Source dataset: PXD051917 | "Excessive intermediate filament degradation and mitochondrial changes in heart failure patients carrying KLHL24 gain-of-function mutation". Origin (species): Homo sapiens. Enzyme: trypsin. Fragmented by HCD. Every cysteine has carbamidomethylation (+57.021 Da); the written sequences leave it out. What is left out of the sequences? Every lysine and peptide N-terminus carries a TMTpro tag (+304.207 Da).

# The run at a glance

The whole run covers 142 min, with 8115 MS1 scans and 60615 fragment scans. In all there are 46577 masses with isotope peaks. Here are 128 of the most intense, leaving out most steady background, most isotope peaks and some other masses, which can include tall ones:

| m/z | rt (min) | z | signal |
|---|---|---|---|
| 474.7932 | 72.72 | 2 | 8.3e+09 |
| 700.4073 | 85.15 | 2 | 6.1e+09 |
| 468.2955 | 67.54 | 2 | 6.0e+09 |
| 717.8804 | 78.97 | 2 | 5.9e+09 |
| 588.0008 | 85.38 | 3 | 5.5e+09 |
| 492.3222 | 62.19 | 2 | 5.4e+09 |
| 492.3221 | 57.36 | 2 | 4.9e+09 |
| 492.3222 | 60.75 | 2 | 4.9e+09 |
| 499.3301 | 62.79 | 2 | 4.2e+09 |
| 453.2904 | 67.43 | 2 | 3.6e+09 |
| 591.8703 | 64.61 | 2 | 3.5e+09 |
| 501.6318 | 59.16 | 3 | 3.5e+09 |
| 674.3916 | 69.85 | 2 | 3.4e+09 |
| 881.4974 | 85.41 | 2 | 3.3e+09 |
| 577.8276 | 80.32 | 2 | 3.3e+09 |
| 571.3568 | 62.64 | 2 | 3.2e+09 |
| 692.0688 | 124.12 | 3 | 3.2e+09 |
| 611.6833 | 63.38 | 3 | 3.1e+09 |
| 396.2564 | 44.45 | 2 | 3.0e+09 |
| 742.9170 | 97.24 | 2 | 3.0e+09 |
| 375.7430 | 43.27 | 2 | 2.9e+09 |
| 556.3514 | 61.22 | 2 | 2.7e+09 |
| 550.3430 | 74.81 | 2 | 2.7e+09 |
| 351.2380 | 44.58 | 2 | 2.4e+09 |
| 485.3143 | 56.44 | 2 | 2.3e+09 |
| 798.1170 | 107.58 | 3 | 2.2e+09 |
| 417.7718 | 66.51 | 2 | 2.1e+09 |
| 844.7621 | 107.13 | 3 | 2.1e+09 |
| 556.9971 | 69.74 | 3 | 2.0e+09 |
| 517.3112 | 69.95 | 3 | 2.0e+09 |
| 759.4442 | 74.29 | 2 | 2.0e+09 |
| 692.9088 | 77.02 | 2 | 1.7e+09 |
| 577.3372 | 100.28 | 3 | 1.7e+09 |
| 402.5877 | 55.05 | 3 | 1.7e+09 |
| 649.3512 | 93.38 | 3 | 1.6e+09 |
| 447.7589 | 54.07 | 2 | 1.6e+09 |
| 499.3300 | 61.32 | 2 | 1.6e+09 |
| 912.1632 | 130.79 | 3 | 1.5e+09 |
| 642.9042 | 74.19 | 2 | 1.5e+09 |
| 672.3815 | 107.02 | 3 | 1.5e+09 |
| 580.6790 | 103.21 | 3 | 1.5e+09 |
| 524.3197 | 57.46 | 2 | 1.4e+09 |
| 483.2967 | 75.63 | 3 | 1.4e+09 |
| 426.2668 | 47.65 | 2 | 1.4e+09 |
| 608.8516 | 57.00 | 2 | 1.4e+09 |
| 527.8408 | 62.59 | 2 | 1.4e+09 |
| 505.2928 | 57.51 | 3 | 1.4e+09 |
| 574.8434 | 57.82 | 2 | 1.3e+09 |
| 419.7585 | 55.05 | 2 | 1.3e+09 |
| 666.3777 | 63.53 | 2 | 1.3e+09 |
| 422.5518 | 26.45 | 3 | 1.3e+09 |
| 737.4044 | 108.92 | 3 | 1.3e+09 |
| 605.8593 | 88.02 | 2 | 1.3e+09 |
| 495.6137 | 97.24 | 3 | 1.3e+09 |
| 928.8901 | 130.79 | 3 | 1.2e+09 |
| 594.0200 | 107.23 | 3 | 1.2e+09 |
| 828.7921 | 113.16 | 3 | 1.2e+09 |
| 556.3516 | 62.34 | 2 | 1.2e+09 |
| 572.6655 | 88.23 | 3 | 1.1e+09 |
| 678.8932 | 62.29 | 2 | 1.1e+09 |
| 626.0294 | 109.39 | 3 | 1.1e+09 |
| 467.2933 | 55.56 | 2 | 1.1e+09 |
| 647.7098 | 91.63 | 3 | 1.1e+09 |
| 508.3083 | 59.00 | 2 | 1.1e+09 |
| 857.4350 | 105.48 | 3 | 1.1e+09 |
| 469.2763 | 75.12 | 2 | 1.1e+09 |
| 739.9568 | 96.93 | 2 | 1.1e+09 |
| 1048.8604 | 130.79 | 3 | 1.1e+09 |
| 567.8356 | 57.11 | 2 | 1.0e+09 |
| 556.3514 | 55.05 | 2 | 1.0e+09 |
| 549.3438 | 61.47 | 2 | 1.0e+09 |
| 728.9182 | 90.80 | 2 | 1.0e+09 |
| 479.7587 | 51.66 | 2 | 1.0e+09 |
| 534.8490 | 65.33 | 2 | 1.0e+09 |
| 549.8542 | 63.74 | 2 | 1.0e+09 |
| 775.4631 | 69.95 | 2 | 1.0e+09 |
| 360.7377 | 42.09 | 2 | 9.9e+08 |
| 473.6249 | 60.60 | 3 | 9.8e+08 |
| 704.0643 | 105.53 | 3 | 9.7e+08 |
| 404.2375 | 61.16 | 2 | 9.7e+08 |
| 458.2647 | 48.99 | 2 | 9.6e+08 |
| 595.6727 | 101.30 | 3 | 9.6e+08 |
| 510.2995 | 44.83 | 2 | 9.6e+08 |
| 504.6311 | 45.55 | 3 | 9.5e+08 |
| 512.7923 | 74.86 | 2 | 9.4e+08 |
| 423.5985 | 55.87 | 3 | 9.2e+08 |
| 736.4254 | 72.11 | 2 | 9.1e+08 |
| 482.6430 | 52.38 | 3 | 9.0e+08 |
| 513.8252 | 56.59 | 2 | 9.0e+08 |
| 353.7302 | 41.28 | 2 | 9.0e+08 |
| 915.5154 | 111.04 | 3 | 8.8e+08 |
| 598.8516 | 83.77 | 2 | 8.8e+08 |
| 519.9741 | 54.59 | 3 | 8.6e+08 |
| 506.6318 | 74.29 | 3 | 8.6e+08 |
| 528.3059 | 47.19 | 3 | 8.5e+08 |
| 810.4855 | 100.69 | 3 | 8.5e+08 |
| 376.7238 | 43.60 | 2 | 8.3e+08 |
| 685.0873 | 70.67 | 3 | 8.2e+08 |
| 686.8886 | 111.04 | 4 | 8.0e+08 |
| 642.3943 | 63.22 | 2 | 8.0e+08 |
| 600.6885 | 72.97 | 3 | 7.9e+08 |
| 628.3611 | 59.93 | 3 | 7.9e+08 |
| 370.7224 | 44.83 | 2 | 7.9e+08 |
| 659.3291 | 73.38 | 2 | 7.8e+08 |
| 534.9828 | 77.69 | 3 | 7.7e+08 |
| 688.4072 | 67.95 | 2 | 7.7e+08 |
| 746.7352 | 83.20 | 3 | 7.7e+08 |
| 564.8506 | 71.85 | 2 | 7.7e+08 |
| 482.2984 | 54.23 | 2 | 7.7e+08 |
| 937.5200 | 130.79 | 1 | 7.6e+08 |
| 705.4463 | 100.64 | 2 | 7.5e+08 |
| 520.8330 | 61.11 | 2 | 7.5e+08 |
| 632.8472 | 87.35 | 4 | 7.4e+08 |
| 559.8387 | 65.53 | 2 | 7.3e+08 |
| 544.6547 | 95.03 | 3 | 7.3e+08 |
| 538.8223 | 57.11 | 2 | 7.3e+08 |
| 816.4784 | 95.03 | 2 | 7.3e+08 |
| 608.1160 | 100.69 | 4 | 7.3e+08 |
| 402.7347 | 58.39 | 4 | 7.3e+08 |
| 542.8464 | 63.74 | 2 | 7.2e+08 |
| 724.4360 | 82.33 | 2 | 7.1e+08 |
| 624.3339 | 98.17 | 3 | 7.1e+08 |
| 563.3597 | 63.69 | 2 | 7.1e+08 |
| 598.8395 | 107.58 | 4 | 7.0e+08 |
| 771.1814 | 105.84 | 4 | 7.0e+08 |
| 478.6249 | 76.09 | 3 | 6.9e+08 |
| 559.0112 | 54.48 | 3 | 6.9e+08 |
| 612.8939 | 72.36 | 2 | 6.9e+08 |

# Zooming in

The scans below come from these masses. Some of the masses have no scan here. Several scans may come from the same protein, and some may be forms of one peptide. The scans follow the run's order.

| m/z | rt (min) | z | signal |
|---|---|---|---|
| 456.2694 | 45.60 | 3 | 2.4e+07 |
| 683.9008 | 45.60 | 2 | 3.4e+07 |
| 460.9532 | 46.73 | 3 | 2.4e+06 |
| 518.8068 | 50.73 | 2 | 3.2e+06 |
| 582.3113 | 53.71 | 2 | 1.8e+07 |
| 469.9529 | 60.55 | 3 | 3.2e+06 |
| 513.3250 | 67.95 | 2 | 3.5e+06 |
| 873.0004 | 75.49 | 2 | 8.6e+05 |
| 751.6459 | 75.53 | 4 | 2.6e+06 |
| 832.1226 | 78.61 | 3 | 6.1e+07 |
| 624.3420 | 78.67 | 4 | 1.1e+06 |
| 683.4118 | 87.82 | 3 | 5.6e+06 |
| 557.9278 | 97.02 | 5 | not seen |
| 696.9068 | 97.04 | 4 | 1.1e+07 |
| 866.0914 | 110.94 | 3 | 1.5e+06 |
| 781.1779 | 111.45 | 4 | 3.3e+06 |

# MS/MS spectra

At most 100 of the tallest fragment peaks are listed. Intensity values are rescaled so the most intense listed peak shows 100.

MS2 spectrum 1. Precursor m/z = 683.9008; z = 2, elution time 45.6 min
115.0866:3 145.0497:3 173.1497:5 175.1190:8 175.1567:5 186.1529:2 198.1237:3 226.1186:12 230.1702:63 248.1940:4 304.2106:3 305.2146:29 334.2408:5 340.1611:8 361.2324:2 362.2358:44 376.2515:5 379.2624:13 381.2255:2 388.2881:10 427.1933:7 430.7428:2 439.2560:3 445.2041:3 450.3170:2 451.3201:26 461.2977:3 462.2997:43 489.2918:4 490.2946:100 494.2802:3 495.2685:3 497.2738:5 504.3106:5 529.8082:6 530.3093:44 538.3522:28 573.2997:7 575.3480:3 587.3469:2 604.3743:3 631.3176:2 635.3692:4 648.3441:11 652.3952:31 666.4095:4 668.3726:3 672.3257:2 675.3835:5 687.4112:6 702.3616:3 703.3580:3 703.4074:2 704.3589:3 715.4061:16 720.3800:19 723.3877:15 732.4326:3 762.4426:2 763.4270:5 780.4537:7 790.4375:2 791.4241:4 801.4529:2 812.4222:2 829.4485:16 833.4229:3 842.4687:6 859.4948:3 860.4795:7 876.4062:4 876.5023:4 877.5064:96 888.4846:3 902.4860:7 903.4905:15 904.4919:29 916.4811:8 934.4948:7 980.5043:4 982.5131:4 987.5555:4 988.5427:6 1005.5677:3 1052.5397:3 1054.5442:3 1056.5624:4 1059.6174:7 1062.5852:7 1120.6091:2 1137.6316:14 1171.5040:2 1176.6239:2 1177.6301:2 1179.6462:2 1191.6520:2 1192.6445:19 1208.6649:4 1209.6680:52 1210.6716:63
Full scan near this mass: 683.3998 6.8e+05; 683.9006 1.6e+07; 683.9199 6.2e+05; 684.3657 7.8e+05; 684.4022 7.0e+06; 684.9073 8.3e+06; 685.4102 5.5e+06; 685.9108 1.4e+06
Match: GQPQNSK (99%)
Interpreted peaks: internal QP-CO 198.12, internal QP 226.12, whole tag 305.21, a1 334.24, internal PQN 340.16, b1 362.24, internal PQNS 427.19, y5-NH3^2 430.74, y5^2 439.26, y1 451.32, a2 462.30, b2 490.29, y6-H2O^2 494.28, y2 538.35, b3 587.35, y3-NH3 635.37, y3 652.40, precursor-NH3^2 675.38, a4 687.41, b4 715.41, y4-H2O 762.44, y4-NH3 763.43, y4 780.45, a5 801.45, b5-NH3 812.42, b5 829.45, y5-H2O 859.49, y5-NH3 860.48, y5 877.51, a6 888.48, b6 916.48, y6-H2O 987.56, y6-NH3 988.54, y6 1005.57

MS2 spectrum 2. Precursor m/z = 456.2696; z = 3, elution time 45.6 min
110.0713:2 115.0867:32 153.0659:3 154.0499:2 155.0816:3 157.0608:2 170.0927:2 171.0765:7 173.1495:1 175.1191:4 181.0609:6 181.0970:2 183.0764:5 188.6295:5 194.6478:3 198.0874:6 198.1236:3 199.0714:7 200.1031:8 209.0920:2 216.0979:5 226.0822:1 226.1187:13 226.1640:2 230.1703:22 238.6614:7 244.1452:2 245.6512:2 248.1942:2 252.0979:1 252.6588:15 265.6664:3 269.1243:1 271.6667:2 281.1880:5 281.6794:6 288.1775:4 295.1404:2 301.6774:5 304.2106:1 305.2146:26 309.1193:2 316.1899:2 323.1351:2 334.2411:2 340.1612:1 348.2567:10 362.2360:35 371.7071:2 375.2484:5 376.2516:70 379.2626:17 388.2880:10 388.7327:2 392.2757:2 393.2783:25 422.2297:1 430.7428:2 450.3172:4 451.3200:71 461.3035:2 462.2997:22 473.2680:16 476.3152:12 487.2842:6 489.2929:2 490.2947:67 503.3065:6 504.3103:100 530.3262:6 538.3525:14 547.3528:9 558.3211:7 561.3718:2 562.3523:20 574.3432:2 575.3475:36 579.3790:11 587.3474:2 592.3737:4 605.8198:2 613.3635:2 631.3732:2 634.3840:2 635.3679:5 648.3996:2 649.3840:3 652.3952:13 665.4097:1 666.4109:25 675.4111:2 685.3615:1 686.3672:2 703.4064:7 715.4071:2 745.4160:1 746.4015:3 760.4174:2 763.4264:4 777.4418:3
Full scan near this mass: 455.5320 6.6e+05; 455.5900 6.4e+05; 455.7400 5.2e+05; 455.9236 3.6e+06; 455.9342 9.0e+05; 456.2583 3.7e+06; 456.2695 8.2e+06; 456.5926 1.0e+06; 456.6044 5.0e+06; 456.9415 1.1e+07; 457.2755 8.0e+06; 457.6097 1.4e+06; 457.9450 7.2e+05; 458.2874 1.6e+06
Same neutral mass as scan 1, at another charge and at about the same time. The peaks in common include that scan's b1, b2, b3, b4, y1, y2 and y3.
Match: GQPQNSK (99%)
Interpreted peaks: y1^2 226.16, whole tag 305.21, a1 334.24, internal PQN 340.16, b1 362.24, y5-NH3^2 430.74, y1 451.32, a2 462.30, b2-NH3 473.27, b2 490.29, y2 538.35, b3 587.35, y3-H2O 634.38, y3-NH3 635.37, y3 652.40, b4 715.41, y4-NH3 763.43

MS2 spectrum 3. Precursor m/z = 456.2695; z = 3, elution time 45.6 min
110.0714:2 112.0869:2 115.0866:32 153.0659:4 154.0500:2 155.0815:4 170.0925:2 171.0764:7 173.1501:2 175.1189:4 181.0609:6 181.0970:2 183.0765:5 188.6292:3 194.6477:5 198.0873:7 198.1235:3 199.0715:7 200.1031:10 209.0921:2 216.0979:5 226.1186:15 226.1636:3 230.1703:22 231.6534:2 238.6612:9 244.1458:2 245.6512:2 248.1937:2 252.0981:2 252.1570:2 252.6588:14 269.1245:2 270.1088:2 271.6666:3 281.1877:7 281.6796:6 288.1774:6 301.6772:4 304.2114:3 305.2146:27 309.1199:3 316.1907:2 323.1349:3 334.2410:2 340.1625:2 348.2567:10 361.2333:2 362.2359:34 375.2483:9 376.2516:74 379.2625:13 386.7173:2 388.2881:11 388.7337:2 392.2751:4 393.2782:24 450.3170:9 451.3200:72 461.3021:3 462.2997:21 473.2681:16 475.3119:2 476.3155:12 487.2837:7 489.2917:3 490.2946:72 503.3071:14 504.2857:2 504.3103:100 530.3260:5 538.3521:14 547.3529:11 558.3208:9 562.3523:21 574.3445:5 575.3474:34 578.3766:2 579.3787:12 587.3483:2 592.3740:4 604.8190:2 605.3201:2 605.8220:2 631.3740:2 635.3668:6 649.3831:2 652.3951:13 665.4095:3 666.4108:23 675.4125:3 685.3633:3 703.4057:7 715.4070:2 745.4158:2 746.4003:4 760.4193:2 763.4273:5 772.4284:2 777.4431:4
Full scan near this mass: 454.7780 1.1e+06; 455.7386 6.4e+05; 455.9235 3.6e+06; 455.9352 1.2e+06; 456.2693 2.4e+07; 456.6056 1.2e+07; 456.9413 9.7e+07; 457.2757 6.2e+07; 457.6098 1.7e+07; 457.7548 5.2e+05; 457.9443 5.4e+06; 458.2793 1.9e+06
Same precursor as scan 2 and at about the same time. Recurring here: scan 2's b1, b2, b3, b4, y1, y1^2, y2 and y3.
Match: GQPQNSK (99%)
Interpreted peaks: y1^2 226.16, whole tag 305.21, a1 334.24, internal PQN 340.16, b1 362.24, y1 451.32, a2 462.30, b2-NH3 473.27, b2 490.29, y2 538.35, b3 587.35, y3-NH3 635.37, y3 652.40, b4 715.41, y4-NH3 763.43

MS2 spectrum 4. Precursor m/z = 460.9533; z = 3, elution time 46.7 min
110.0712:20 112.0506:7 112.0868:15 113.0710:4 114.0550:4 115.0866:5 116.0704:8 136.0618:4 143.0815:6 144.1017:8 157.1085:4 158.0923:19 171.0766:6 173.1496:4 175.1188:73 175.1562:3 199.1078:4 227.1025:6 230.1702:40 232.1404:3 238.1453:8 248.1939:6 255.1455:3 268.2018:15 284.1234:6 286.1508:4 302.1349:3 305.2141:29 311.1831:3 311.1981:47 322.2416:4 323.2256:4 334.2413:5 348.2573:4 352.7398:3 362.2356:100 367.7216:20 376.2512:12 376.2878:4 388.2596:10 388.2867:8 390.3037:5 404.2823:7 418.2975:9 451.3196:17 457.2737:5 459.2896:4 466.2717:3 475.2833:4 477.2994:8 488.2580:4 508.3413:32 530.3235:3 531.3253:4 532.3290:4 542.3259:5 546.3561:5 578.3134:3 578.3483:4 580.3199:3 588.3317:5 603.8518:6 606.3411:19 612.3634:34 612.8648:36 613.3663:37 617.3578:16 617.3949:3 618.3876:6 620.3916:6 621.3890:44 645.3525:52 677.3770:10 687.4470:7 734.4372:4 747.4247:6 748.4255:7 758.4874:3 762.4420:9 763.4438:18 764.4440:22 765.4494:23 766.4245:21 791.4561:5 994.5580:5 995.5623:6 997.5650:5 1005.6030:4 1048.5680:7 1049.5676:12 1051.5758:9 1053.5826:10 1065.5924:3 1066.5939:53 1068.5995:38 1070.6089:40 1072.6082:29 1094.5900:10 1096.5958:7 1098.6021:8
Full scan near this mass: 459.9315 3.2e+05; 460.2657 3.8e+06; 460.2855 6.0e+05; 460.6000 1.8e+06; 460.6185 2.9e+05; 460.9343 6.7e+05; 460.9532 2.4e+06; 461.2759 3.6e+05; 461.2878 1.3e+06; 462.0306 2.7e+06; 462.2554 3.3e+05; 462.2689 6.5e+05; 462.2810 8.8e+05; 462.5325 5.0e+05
Match: ATEAPKR (90%)
Interpreted peaks: imm. R-NH3 112.09, y1-H2O 157.11, y1-NH3 158.09, y1 175.12, whole tag 305.21, a1 348.26, y3^2 352.74, b1 376.25, y4^2 388.26, b2-H2O 459.29, b2 477.30, a3 578.35, b3-H2O 588.33, b3 606.34, b4 677.38, y3-NH3 687.45, y4-NH3 758.49, y6 1005.60

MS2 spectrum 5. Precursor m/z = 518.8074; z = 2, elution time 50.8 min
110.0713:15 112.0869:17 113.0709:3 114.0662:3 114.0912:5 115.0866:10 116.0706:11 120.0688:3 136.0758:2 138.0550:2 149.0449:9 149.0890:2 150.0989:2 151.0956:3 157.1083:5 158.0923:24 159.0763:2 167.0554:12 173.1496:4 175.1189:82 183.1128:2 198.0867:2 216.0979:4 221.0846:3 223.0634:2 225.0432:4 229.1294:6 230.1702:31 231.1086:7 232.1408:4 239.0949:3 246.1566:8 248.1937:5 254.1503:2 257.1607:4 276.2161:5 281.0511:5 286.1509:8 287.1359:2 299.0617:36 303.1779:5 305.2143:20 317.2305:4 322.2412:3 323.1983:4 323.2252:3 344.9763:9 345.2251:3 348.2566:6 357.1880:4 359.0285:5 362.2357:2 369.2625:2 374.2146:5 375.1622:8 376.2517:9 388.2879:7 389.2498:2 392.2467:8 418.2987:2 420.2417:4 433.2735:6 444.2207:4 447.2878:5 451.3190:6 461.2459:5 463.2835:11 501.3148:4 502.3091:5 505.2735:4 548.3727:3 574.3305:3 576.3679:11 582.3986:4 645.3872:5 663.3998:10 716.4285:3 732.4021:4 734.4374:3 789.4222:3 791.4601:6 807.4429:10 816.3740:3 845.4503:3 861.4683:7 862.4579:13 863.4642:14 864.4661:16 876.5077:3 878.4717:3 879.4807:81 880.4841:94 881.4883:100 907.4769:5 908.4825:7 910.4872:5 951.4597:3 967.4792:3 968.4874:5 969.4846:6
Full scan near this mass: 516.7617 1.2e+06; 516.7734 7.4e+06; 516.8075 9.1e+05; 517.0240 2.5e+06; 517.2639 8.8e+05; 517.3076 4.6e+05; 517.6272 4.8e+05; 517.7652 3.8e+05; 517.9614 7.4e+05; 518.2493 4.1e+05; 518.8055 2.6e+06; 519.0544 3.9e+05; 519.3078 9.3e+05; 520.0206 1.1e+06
Match: SALSAGAR (99%)
Interpreted peaks: imm. R-NH3 112.09, y1-H2O 157.11, y1-NH3 158.09, y1 175.12, internal SAG-H2O 198.09, internal SAG 216.10, y2-NH3 229.13, y2 246.16, y3-NH3 286.15, internal SAGA 287.14, y3 303.18, whole tag 305.21, y4-NH3 357.19, y4 374.21, b1 392.25, y5-NH3 444.22, y5 461.25, b2 463.28, a3 548.37, y6 574.33, b3 576.37, b4-H2O 645.39, b4 663.40, b5-H2O 716.43, b5 734.44, b6 791.46

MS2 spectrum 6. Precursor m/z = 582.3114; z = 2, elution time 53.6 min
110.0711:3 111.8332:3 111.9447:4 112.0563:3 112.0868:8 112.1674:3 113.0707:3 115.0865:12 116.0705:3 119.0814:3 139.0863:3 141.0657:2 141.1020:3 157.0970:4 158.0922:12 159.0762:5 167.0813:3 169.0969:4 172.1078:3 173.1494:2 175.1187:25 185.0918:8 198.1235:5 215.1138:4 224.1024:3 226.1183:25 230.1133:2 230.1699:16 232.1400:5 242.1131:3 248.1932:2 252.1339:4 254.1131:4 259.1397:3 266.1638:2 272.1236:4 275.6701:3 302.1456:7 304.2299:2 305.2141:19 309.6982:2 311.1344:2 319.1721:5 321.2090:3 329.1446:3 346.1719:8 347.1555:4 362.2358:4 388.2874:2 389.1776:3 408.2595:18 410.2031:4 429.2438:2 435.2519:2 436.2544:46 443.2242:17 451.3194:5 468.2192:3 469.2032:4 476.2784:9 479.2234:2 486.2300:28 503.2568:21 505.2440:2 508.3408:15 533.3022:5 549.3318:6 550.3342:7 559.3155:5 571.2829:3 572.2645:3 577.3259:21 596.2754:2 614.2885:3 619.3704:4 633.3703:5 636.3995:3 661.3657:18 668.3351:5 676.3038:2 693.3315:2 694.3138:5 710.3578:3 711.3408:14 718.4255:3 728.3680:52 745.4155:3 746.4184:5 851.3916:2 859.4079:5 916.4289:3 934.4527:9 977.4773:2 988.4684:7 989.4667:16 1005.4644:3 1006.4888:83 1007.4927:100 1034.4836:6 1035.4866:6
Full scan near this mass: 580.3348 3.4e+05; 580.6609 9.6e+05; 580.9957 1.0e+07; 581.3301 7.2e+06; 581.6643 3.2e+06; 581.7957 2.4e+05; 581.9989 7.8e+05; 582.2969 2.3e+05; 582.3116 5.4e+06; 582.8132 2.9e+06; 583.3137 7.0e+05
Match: MPQPSSGR (99%)
Interpreted peaks: imm. R-NH3 112.09, y1-NH3 158.09, y1 175.12, y2-NH3 215.11, y2 232.14, y5^2 252.13, internal PSS-H2O 254.11, internal PSS 272.12, y3-NH3 302.15, whole tag 305.21, y3 319.17, internal PSSG 329.14, y4-NH3 389.18, a1 408.26, internal PQPS 410.20, b1 436.25, y5-NH3 486.23, y5 503.26, b2 533.30, y6-NH3 614.29, a3 633.37, b3 661.37, y7-H2O 710.36, y7-NH3 711.34, y7 728.37

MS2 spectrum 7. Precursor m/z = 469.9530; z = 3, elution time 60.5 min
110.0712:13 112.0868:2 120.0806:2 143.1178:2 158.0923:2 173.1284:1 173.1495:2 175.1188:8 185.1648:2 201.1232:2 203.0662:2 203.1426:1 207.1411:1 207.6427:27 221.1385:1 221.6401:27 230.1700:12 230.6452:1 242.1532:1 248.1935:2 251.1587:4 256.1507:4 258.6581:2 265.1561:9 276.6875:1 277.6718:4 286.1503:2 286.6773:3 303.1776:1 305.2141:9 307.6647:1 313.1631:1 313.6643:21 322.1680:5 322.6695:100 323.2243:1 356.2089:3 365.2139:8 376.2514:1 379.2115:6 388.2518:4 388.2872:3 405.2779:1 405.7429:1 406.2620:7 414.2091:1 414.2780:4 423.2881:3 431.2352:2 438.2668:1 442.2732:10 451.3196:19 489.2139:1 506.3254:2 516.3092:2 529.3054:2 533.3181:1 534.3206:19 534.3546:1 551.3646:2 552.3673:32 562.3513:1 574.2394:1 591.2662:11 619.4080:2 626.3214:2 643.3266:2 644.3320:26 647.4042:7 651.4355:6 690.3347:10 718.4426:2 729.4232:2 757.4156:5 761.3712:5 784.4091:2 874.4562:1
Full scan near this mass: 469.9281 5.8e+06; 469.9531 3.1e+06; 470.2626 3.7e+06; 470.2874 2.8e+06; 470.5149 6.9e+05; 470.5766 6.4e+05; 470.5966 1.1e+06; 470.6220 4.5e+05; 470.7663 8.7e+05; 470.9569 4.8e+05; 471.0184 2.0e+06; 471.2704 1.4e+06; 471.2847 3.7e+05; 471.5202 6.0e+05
Match: HSDLVTK (99%)
Interpreted peaks: imm. H 110.07, internal VT-CO 173.13, internal VT 201.12, internal SD 203.07, b1^2 221.64, b2-H2O^2 256.15, b2^2 265.16, y2^2 276.69, whole tag 305.21, b3-H2O^2 313.66, b3^2 322.67, b4^2 379.21, a1 414.28, b1 442.27, y1 451.32, b2 529.31, y2-H2O 534.35, y2 552.37, b3-H2O 626.32, b3 644.33, y3 651.44, a4 729.42, b4 757.42
Another precursor seems to contribute: TQLAVCQQR, charge 3, m/z 469.93; its peaks: y1 175.12, y2 303.18, y3 431.24, b2 534.32, y4 591.27, b3 647.40, y5 690.33, b4 718.44, y6 761.37, y7 874.46

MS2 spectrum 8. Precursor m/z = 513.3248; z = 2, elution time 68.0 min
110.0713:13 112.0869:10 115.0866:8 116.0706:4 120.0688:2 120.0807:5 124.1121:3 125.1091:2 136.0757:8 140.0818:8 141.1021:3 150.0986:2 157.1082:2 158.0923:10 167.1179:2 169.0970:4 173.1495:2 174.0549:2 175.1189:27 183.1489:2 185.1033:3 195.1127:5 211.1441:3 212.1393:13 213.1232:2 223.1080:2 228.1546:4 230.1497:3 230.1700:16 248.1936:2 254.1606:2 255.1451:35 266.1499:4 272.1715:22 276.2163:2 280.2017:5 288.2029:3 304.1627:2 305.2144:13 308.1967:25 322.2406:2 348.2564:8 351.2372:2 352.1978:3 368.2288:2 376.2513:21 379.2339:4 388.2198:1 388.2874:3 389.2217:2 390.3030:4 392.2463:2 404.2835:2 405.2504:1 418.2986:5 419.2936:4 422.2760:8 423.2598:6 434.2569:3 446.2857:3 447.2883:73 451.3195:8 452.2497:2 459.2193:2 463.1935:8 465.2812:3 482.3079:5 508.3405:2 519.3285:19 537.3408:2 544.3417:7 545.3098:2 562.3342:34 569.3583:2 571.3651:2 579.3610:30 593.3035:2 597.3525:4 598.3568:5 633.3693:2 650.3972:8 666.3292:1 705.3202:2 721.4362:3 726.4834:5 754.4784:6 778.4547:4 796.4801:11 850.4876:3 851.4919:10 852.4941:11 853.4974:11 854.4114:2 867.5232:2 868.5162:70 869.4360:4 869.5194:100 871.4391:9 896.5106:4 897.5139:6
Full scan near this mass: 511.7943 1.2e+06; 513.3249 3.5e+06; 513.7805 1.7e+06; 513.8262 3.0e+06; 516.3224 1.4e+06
Match: AAPPLPR (98%)
Interpreted peaks: imm. R-NH3 112.09, y1-H2O 157.11, y1-NH3 158.09, y1 175.12, y2-H2O 254.16, y2-NH3 255.15, internal APP 266.15, y2 272.17, whole tag 305.21, internal PPL 308.20, a1 348.26, y3-NH3 368.23, b1 376.25, internal APPL 379.23, internal PPLP 405.25, a2 419.29, b2 447.29, y4-NH3 465.28, y4 482.31, b3 544.34, y5-NH3 562.33, y5 579.36, y6-NH3 633.37, y6 650.40, a5 726.48, b5 754.48

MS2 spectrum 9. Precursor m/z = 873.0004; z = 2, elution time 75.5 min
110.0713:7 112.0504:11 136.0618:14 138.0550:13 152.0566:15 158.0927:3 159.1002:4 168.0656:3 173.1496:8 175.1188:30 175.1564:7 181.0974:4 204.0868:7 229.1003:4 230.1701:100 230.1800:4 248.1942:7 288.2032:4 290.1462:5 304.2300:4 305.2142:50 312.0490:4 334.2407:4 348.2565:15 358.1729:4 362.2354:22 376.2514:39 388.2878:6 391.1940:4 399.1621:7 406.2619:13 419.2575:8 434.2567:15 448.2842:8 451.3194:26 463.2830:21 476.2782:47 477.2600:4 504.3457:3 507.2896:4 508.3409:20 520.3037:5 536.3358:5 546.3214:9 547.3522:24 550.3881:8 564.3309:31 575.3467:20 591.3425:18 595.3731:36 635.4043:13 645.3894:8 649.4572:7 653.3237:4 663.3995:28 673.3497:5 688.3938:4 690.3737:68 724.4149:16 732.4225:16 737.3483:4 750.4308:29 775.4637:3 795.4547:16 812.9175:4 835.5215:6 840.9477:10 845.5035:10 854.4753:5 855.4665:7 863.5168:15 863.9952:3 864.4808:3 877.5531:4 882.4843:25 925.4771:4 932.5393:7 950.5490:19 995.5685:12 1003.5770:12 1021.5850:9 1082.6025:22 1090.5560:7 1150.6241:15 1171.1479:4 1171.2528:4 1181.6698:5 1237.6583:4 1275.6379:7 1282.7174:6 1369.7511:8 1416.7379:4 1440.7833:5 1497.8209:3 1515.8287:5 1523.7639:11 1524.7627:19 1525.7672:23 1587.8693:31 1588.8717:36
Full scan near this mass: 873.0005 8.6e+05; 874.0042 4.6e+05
Match: ASTVSLSAESGK (99%)
Interpreted peaks: whole tag 305.21, a1 348.26, b1 376.25, y1 451.32, b2 463.28, y2 508.34, a3 536.34, b3-H2O 546.32, b3 564.33, y9^2 591.34, y3 595.37, a4 635.40, b4-H2O 645.39, b4 663.40, y4 724.41, b5-H2O 732.42, b5 750.43, y5 795.45, a6 835.52, b6-H2O 845.50, b6 863.52, precursor-H2O^2 864.00, precursor-NH3^2 864.48, y6 882.48, b7-H2O 932.54, b7 950.55, y7 995.57, b8-H2O 1003.58, b8 1021.59, y8 1082.60, b9 1150.62, y9 1181.67, b10 1237.66, y10 1282.72, y11 1369.75

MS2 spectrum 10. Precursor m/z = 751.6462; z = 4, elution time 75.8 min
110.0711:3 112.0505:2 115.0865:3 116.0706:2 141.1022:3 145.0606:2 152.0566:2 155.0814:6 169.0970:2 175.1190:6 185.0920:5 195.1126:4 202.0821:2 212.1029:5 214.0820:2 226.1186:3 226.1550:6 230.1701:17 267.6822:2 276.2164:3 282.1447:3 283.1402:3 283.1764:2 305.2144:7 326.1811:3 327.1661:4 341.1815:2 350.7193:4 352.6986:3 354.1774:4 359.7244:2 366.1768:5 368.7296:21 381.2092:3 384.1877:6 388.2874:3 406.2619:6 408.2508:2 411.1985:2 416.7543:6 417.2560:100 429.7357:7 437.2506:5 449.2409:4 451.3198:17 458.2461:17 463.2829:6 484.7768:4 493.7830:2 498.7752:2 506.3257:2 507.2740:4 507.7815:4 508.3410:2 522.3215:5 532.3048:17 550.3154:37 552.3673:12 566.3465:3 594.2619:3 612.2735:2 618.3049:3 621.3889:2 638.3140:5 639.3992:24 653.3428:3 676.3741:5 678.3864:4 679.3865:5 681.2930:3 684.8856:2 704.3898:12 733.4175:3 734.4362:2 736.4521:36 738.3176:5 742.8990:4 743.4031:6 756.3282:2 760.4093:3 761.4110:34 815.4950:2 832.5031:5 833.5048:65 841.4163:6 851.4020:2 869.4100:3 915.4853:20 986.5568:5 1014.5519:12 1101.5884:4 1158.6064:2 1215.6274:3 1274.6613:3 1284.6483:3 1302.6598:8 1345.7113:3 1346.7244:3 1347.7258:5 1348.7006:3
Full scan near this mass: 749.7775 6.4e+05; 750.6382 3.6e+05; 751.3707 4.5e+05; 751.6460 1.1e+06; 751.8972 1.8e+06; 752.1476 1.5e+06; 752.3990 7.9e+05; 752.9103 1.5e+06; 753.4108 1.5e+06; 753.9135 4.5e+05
Match: TGSPGGPGVSGGSPAGGAGGGSSGLPPSTK (99%)
Interpreted peaks: internal PA-CO 141.10, internal GS 145.06, internal PG 155.08, internal PA 169.10, internal SP 185.09, internal PP 195.11, internal SGG 202.08, internal PGG 212.10, internal PAG 226.12, y2-H2O^2 267.68, internal PPS 282.14, internal PAGG 283.14, whole tag 305.21, internal PGVS 341.18, internal PAGGA 354.18, y4-H2O^2 359.72, internal PGGPG 366.18, y4^2 368.73, b1 406.26, y5-H2O^2 408.25, internal PAGGAG 411.20, y5^2 417.26, y1 451.32, b2 463.28, a3 522.32, b3-H2O 532.30, b3 550.32, y2 552.37, y3-H2O 621.39, y3 639.40, b5 704.39, a6 733.42, y4 736.45, b6-H2O 743.40, b6 761.41, y5-H2O 815.50, y5 833.50, b8 915.49, a9 986.56, b9 1014.55, b10 1101.59, b11 1158.61, b12 1215.63, a13 1274.66, b13-H2O 1284.65, b13 1302.66

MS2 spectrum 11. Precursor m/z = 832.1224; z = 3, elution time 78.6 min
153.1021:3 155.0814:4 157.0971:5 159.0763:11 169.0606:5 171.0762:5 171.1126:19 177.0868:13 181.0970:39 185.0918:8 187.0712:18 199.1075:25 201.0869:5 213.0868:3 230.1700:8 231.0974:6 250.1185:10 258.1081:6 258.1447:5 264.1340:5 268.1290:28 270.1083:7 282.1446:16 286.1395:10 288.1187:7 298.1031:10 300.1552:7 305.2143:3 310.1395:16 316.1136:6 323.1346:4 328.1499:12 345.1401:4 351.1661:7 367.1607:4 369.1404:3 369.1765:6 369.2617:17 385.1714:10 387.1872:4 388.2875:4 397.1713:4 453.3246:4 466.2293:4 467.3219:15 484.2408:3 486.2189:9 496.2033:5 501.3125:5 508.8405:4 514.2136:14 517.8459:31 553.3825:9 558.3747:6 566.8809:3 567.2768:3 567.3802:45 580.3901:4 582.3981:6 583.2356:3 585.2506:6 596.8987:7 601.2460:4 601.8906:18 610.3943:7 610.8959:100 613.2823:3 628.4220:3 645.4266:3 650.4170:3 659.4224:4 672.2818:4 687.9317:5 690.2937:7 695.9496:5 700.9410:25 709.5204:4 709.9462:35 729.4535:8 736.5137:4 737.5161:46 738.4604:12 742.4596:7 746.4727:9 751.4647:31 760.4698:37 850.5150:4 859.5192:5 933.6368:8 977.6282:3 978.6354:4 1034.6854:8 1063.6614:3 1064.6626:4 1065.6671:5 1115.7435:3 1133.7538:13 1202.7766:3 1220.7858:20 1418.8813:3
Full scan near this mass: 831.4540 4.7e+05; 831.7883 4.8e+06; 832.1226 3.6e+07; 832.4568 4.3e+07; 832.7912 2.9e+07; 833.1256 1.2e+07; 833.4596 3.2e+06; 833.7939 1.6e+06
Match: KPVTVSPTTPTSPTEGEAS (99%)
Interpreted peaks: internal SP-CO 157.10, y2-H2O 159.08, internal EG-H2O 169.06, internal PT-CO 171.11, y2 177.09, internal PT-H2O 181.10, internal SP 185.09, internal EG 187.07, internal PT 199.11, internal EA 201.09, internal TE-H2O 213.09, internal TE 231.10, internal GEA 258.11, internal SPT-H2O 268.13, internal PTT-H2O 282.14, internal SPT 286.14, y3-H2O 288.12, internal EGE-H2O 298.10, internal PTT 300.16, whole tag 305.21, internal PTE-H2O 310.14, internal EGE 316.11, internal PTE 328.15, y4-H2O 345.14, b1^2 369.26, internal PTEG 385.17, internal SPTT 387.19, b3^2 467.32, internal PTSPT 484.24, b4-H2O^2 508.84, internal PTEGE 514.21, b4^2 517.85, b5-H2O^2 558.37, b5^2 567.38, internal PTEGEA 585.25, b6-H2O^2 601.89, b6^2 610.90, internal PTSPTE 613.28, b7-H2O^2 650.42, b7^2 659.42, y7-H2O 672.28, y7 690.29, b8-H2O^2 700.94, a1 709.52, b8^2 709.95, b1 737.52, b9-H2O^2 751.46, b9^2 760.47, b11-H2O^2 850.52, b11^2 859.52, b3 933.64, b4 1034.69, b5-H2O 1115.74, b5 1133.75, b6-H2O 1202.78, b6 1220.79, b8 1418.88

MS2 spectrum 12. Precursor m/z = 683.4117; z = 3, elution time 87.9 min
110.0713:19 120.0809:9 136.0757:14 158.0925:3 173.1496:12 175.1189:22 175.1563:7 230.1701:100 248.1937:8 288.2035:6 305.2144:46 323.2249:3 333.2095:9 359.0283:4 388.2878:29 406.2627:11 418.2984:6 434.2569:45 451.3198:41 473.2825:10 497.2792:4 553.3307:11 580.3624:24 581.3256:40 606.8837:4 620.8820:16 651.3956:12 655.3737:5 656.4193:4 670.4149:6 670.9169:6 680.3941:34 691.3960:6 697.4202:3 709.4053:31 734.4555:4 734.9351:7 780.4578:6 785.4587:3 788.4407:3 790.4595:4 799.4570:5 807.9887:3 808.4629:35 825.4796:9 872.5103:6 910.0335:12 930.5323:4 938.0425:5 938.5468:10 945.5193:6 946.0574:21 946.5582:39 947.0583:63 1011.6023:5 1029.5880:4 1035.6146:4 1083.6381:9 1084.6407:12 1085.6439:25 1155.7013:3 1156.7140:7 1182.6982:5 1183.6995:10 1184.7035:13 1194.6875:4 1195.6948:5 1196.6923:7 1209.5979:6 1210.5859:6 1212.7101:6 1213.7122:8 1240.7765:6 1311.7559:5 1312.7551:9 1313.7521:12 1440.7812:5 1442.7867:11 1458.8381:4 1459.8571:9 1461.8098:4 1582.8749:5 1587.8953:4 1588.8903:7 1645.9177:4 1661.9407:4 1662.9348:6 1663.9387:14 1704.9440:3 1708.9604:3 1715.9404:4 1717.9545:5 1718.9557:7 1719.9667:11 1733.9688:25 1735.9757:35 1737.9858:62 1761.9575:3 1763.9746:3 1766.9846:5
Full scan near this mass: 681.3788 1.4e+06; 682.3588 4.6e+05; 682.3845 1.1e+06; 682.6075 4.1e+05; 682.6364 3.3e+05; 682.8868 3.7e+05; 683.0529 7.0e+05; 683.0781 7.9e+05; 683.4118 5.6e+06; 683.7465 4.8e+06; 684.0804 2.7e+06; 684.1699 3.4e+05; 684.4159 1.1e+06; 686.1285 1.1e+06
Match: EFVQKVEEK (99%)
Interpreted peaks: imm. F 120.08, whole tag 305.21, a1 406.26, b1 434.26, y1 451.32, a2 553.33, y2 580.36, b2 581.33, b5^2 620.88, b6^2 670.41, b6^2 isotope 670.92, b3 680.39, y3-H2O 691.40, y3 709.41, y7^2 734.46, b7^2 734.94, y4-H2O 790.46, b8^2 799.46, y8^2 807.99

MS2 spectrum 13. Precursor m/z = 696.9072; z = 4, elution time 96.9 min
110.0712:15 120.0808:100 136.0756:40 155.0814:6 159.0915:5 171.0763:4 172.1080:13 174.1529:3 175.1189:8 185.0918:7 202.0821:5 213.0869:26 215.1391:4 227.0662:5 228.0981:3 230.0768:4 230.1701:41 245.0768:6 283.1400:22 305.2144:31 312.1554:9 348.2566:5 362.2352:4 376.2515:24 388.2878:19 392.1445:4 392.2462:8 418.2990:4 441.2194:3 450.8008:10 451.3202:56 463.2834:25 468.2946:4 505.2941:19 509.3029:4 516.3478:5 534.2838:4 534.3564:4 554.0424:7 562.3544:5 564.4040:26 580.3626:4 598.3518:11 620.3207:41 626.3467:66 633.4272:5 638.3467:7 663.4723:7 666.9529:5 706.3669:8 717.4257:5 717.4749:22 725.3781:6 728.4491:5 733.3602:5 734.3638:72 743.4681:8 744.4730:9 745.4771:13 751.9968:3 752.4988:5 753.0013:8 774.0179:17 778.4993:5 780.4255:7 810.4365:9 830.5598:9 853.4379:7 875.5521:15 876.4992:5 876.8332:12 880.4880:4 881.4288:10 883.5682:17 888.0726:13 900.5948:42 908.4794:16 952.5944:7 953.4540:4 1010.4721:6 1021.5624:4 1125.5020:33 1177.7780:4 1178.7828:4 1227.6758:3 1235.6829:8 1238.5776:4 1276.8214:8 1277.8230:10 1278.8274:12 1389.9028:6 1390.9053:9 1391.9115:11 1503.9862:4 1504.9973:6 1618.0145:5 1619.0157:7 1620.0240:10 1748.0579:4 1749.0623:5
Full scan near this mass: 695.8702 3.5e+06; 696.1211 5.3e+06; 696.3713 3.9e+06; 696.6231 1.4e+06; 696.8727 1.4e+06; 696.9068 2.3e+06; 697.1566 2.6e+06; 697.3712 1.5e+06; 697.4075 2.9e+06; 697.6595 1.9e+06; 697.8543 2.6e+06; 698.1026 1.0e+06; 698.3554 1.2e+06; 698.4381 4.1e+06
Match: AEDNFEDIITKPPVRK (99%)
Interpreted peaks: imm. F 120.08, internal DN-CO 202.08, internal IT 215.14, internal ED-H2O 227.07, internal DN 230.08, internal ED 245.08, whole tag 305.21, a1 348.26, b1 376.25, internal FED 392.14, y5^2 450.80, y1 451.32, b2 505.29, y8^3 516.35, internal TK 534.36, y9^3 554.04, b3 620.32, y6^2 666.95, a4 706.37, y7^2 717.47, b4 734.36, y8^2 774.02, y9^2 830.56, a5 853.44, b5 881.43, y5-NH3 883.57, y10^2 888.07, y5 900.59, y11^2 952.59, b6 1010.47, b7 1125.50, b8 1238.58

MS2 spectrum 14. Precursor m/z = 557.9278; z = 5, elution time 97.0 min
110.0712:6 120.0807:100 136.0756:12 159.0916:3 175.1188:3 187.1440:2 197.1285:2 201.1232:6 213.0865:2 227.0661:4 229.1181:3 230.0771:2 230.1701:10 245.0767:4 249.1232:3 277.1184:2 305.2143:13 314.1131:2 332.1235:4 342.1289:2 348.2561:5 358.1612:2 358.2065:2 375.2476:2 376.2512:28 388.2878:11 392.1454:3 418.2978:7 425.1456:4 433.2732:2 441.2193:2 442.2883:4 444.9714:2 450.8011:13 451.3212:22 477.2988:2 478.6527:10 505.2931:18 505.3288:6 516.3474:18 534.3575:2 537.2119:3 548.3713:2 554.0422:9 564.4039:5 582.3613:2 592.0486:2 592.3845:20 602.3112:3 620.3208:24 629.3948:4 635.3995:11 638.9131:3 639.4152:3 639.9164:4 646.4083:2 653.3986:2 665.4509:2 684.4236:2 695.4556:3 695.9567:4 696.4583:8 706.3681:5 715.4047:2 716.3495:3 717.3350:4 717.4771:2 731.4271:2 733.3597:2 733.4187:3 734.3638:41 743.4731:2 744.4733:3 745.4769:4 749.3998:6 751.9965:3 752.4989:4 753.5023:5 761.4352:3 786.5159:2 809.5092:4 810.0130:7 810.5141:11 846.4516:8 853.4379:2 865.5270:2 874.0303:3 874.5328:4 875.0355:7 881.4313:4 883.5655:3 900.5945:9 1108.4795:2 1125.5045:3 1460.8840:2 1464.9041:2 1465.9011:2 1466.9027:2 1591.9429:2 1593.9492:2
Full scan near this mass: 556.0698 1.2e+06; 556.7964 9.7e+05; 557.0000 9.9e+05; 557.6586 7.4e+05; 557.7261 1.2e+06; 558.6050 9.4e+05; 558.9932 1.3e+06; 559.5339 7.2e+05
Match: AEDNFEDIITKPPVRK selected as M+1 (99%)
Interpreted peaks: imm. F 120.08, internal PV 197.13, internal DI-CO 201.12, internal ED-H2O 227.07, internal DI 229.12, internal DN 230.08, internal ED 245.08, internal FE-CO 249.12, internal FE 277.12, whole tag 305.21, a1 348.26, internal EDI 358.16, b1 376.25, internal FED 392.15, y5-NH3^2 442.29, y6^3 444.97, y5^2 450.80, y1 451.32, a2 477.30, y7^3 478.65, b2 505.29, y8^3 516.35, internal TK 534.36, y9^3 554.04, y10^3 592.38, b3-H2O 602.31, b3 620.32, y11^3 635.40, y12^3 684.42, a4 706.37, b4-H2O 716.35, b4-NH3 717.34, y7^2 717.48, b4 734.36, y4-NH3 786.52, a5 853.44, b5 881.43, y5-NH3 883.57, y5 900.59, b7-NH3 1108.48, b7 1125.50

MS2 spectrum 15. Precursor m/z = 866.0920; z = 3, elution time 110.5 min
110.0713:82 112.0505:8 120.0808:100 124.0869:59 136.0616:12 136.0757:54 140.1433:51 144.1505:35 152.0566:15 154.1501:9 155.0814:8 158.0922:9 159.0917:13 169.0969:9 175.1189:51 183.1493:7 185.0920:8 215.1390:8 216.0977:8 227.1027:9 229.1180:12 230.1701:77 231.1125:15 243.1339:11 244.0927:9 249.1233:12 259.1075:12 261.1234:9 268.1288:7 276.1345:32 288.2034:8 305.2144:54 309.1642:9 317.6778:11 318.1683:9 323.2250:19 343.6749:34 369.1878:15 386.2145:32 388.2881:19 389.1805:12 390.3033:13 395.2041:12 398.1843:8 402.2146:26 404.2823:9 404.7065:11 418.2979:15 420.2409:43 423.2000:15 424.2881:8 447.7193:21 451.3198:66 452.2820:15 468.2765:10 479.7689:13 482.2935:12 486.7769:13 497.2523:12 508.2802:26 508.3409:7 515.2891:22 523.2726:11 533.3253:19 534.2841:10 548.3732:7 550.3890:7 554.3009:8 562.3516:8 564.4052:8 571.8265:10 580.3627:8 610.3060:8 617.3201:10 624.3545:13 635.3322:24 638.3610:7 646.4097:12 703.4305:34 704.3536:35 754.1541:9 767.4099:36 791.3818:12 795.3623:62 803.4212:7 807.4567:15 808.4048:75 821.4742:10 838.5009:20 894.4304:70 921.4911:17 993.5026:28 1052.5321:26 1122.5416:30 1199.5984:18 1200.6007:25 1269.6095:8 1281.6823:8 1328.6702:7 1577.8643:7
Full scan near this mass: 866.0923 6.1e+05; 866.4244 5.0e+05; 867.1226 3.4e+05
Match: DNTCVVEFQFMLPTSHPNR (99%)
Interpreted peaks: imm. H 110.07, imm. F 120.08, y1-NH3 158.09, y1 175.12, whole tag 305.21, y3-NH3 369.19, y3 386.21, y7^2 404.71, b1 420.24, internal FQF 423.20, y4 523.27, b2 534.28, y5 610.31, b3-H2O 617.32, b3 635.33, y7-NH3 791.38, b4 795.36, y7 808.40, b5 894.43, y8 921.49, b6 993.50, y9 1052.53, b7 1122.54, y10 1199.60, y10 isotope 1200.60, b8 1269.61

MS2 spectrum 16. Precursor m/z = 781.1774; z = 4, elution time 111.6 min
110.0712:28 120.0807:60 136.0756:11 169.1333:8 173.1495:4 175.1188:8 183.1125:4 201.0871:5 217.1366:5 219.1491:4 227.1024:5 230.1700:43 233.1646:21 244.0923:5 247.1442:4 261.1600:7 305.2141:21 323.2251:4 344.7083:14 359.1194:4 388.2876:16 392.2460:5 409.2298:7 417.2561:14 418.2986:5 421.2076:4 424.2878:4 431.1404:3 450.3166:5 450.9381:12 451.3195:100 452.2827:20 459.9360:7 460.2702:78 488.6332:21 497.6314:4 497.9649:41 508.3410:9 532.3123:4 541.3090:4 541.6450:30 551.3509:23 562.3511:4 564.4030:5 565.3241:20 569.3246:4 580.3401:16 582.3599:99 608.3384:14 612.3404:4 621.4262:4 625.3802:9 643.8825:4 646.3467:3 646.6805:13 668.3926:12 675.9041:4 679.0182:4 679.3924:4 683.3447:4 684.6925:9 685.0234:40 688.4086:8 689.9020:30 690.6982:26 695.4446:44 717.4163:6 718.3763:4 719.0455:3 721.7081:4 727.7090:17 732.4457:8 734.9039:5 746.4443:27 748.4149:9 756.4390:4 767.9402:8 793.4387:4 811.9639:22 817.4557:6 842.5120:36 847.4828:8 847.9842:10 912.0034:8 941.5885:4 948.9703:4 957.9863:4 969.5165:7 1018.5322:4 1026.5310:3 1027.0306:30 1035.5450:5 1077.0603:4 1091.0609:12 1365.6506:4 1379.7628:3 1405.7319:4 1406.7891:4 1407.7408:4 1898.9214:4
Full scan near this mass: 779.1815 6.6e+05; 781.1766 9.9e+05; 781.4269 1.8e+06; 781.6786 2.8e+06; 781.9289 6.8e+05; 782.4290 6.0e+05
Match: FVHEKEIMAEDDQVFLMK (99%)
Interpreted peaks: imm. H 110.07, imm. F 120.08, internal AE 201.09, internal VF-CO 219.15, internal FL-CO 233.16, internal DQ 244.09, internal VF 247.14, internal FL 261.16, whole tag 305.21, b3^2 344.71, internal DDQ 359.12, b4^2 409.23, b5^3 417.26, a1 424.29, internal AEDD 431.14, y1 451.32, b1 452.28, b6^3 460.27, b7^3 497.96, b8^3 541.65, b2 551.35, internal EK 562.35, b9^3 565.32, y2 582.36, b10^3 608.34, b5^2 625.38, b11^3 646.68, b12^3 685.02, b3 688.41, b6^2 689.90, y3 695.44, b13^3 727.71, b7^2 746.44, b8^2 811.96, b4 817.46, y4 842.51, b9^2 847.48, b9^2 isotope 847.98, b10^2 912.00, y5 941.59, b11^2 969.52, b12^2 1027.03, b13^2 1091.06

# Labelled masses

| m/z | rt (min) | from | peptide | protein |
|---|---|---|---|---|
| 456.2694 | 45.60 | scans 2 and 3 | GQPQNSK | NDUFV3 (or a close relative) |
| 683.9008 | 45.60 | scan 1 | GQPQNSK | NDUFV3 (or a close relative) |
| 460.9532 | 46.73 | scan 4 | ATEAPKR | PRR36 |
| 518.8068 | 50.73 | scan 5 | SALSAGAR | PRR36 |
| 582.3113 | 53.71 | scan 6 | MPQPSSGR | NDUFV3 (or a close relative) |
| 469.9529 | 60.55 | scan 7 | HSDLVTK | ACACA |
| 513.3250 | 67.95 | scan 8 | AAPPLPR | NDUFV3 (or a close relative) |
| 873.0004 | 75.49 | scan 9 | ASTVSLSAESGK | NDUFV3 (or a close relative) |
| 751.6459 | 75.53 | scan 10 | TGSPGGPGVSGGSPAGGAGGGSSGLPPSTK | DYNC1LI1 |
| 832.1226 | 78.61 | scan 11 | KPVTVSPTTPTSPTEGEAS | DYNC1LI1 |
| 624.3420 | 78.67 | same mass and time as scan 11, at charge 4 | KPVTVSPTTPTSPTEGEAS | DYNC1LI1 |
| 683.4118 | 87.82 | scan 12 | EFVQKVEEK | PCYT1A |
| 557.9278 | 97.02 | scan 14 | AEDNFEDIITKPPVRK selected as M+1 | DYNC1LI1 |
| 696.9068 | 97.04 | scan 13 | AEDNFEDIITKPPVRK | DYNC1LI1 |
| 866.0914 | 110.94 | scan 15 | DNTCVVEFQFMLPTSHPNR | ACACA |
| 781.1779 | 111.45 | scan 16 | FVHEKEIMAEDDQVFLMK | DYNC1LI1 |

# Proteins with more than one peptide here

- Scans 1, 2, 3, 6, 8 and 9: 4 peptides of Isoform 2 of NADH dehydrogenase [ubiquinone] flavoprotein 3, mitochondrial (NDUFV3, P56181-2). These scans cover residues 29-40, 44-50, 345-351 and 461-468 of its 473 residues. Each could also come from a close relative.
- Scans 4 and 5: 2 peptides of Proline-rich protein 36 (PRR36, Q9H6K5). These scans cover residues 147-161 of its 1346 residues.
- Scans 7 and 15: 2 peptides of Acetyl-CoA carboxylase 1 (ACACA, Q13085). These scans cover residues 1173-1191 and 1429-1435 of its 2346 residues.
- Scans 10, 11, 13, 14 and 16: 4 peptides of Cytoplasmic dynein 1 light intermediate chain 1 (DYNC1LI1, Q9Y6G9). These scans cover residues 345-378, 456-485 and 505-523 of its 523 residues.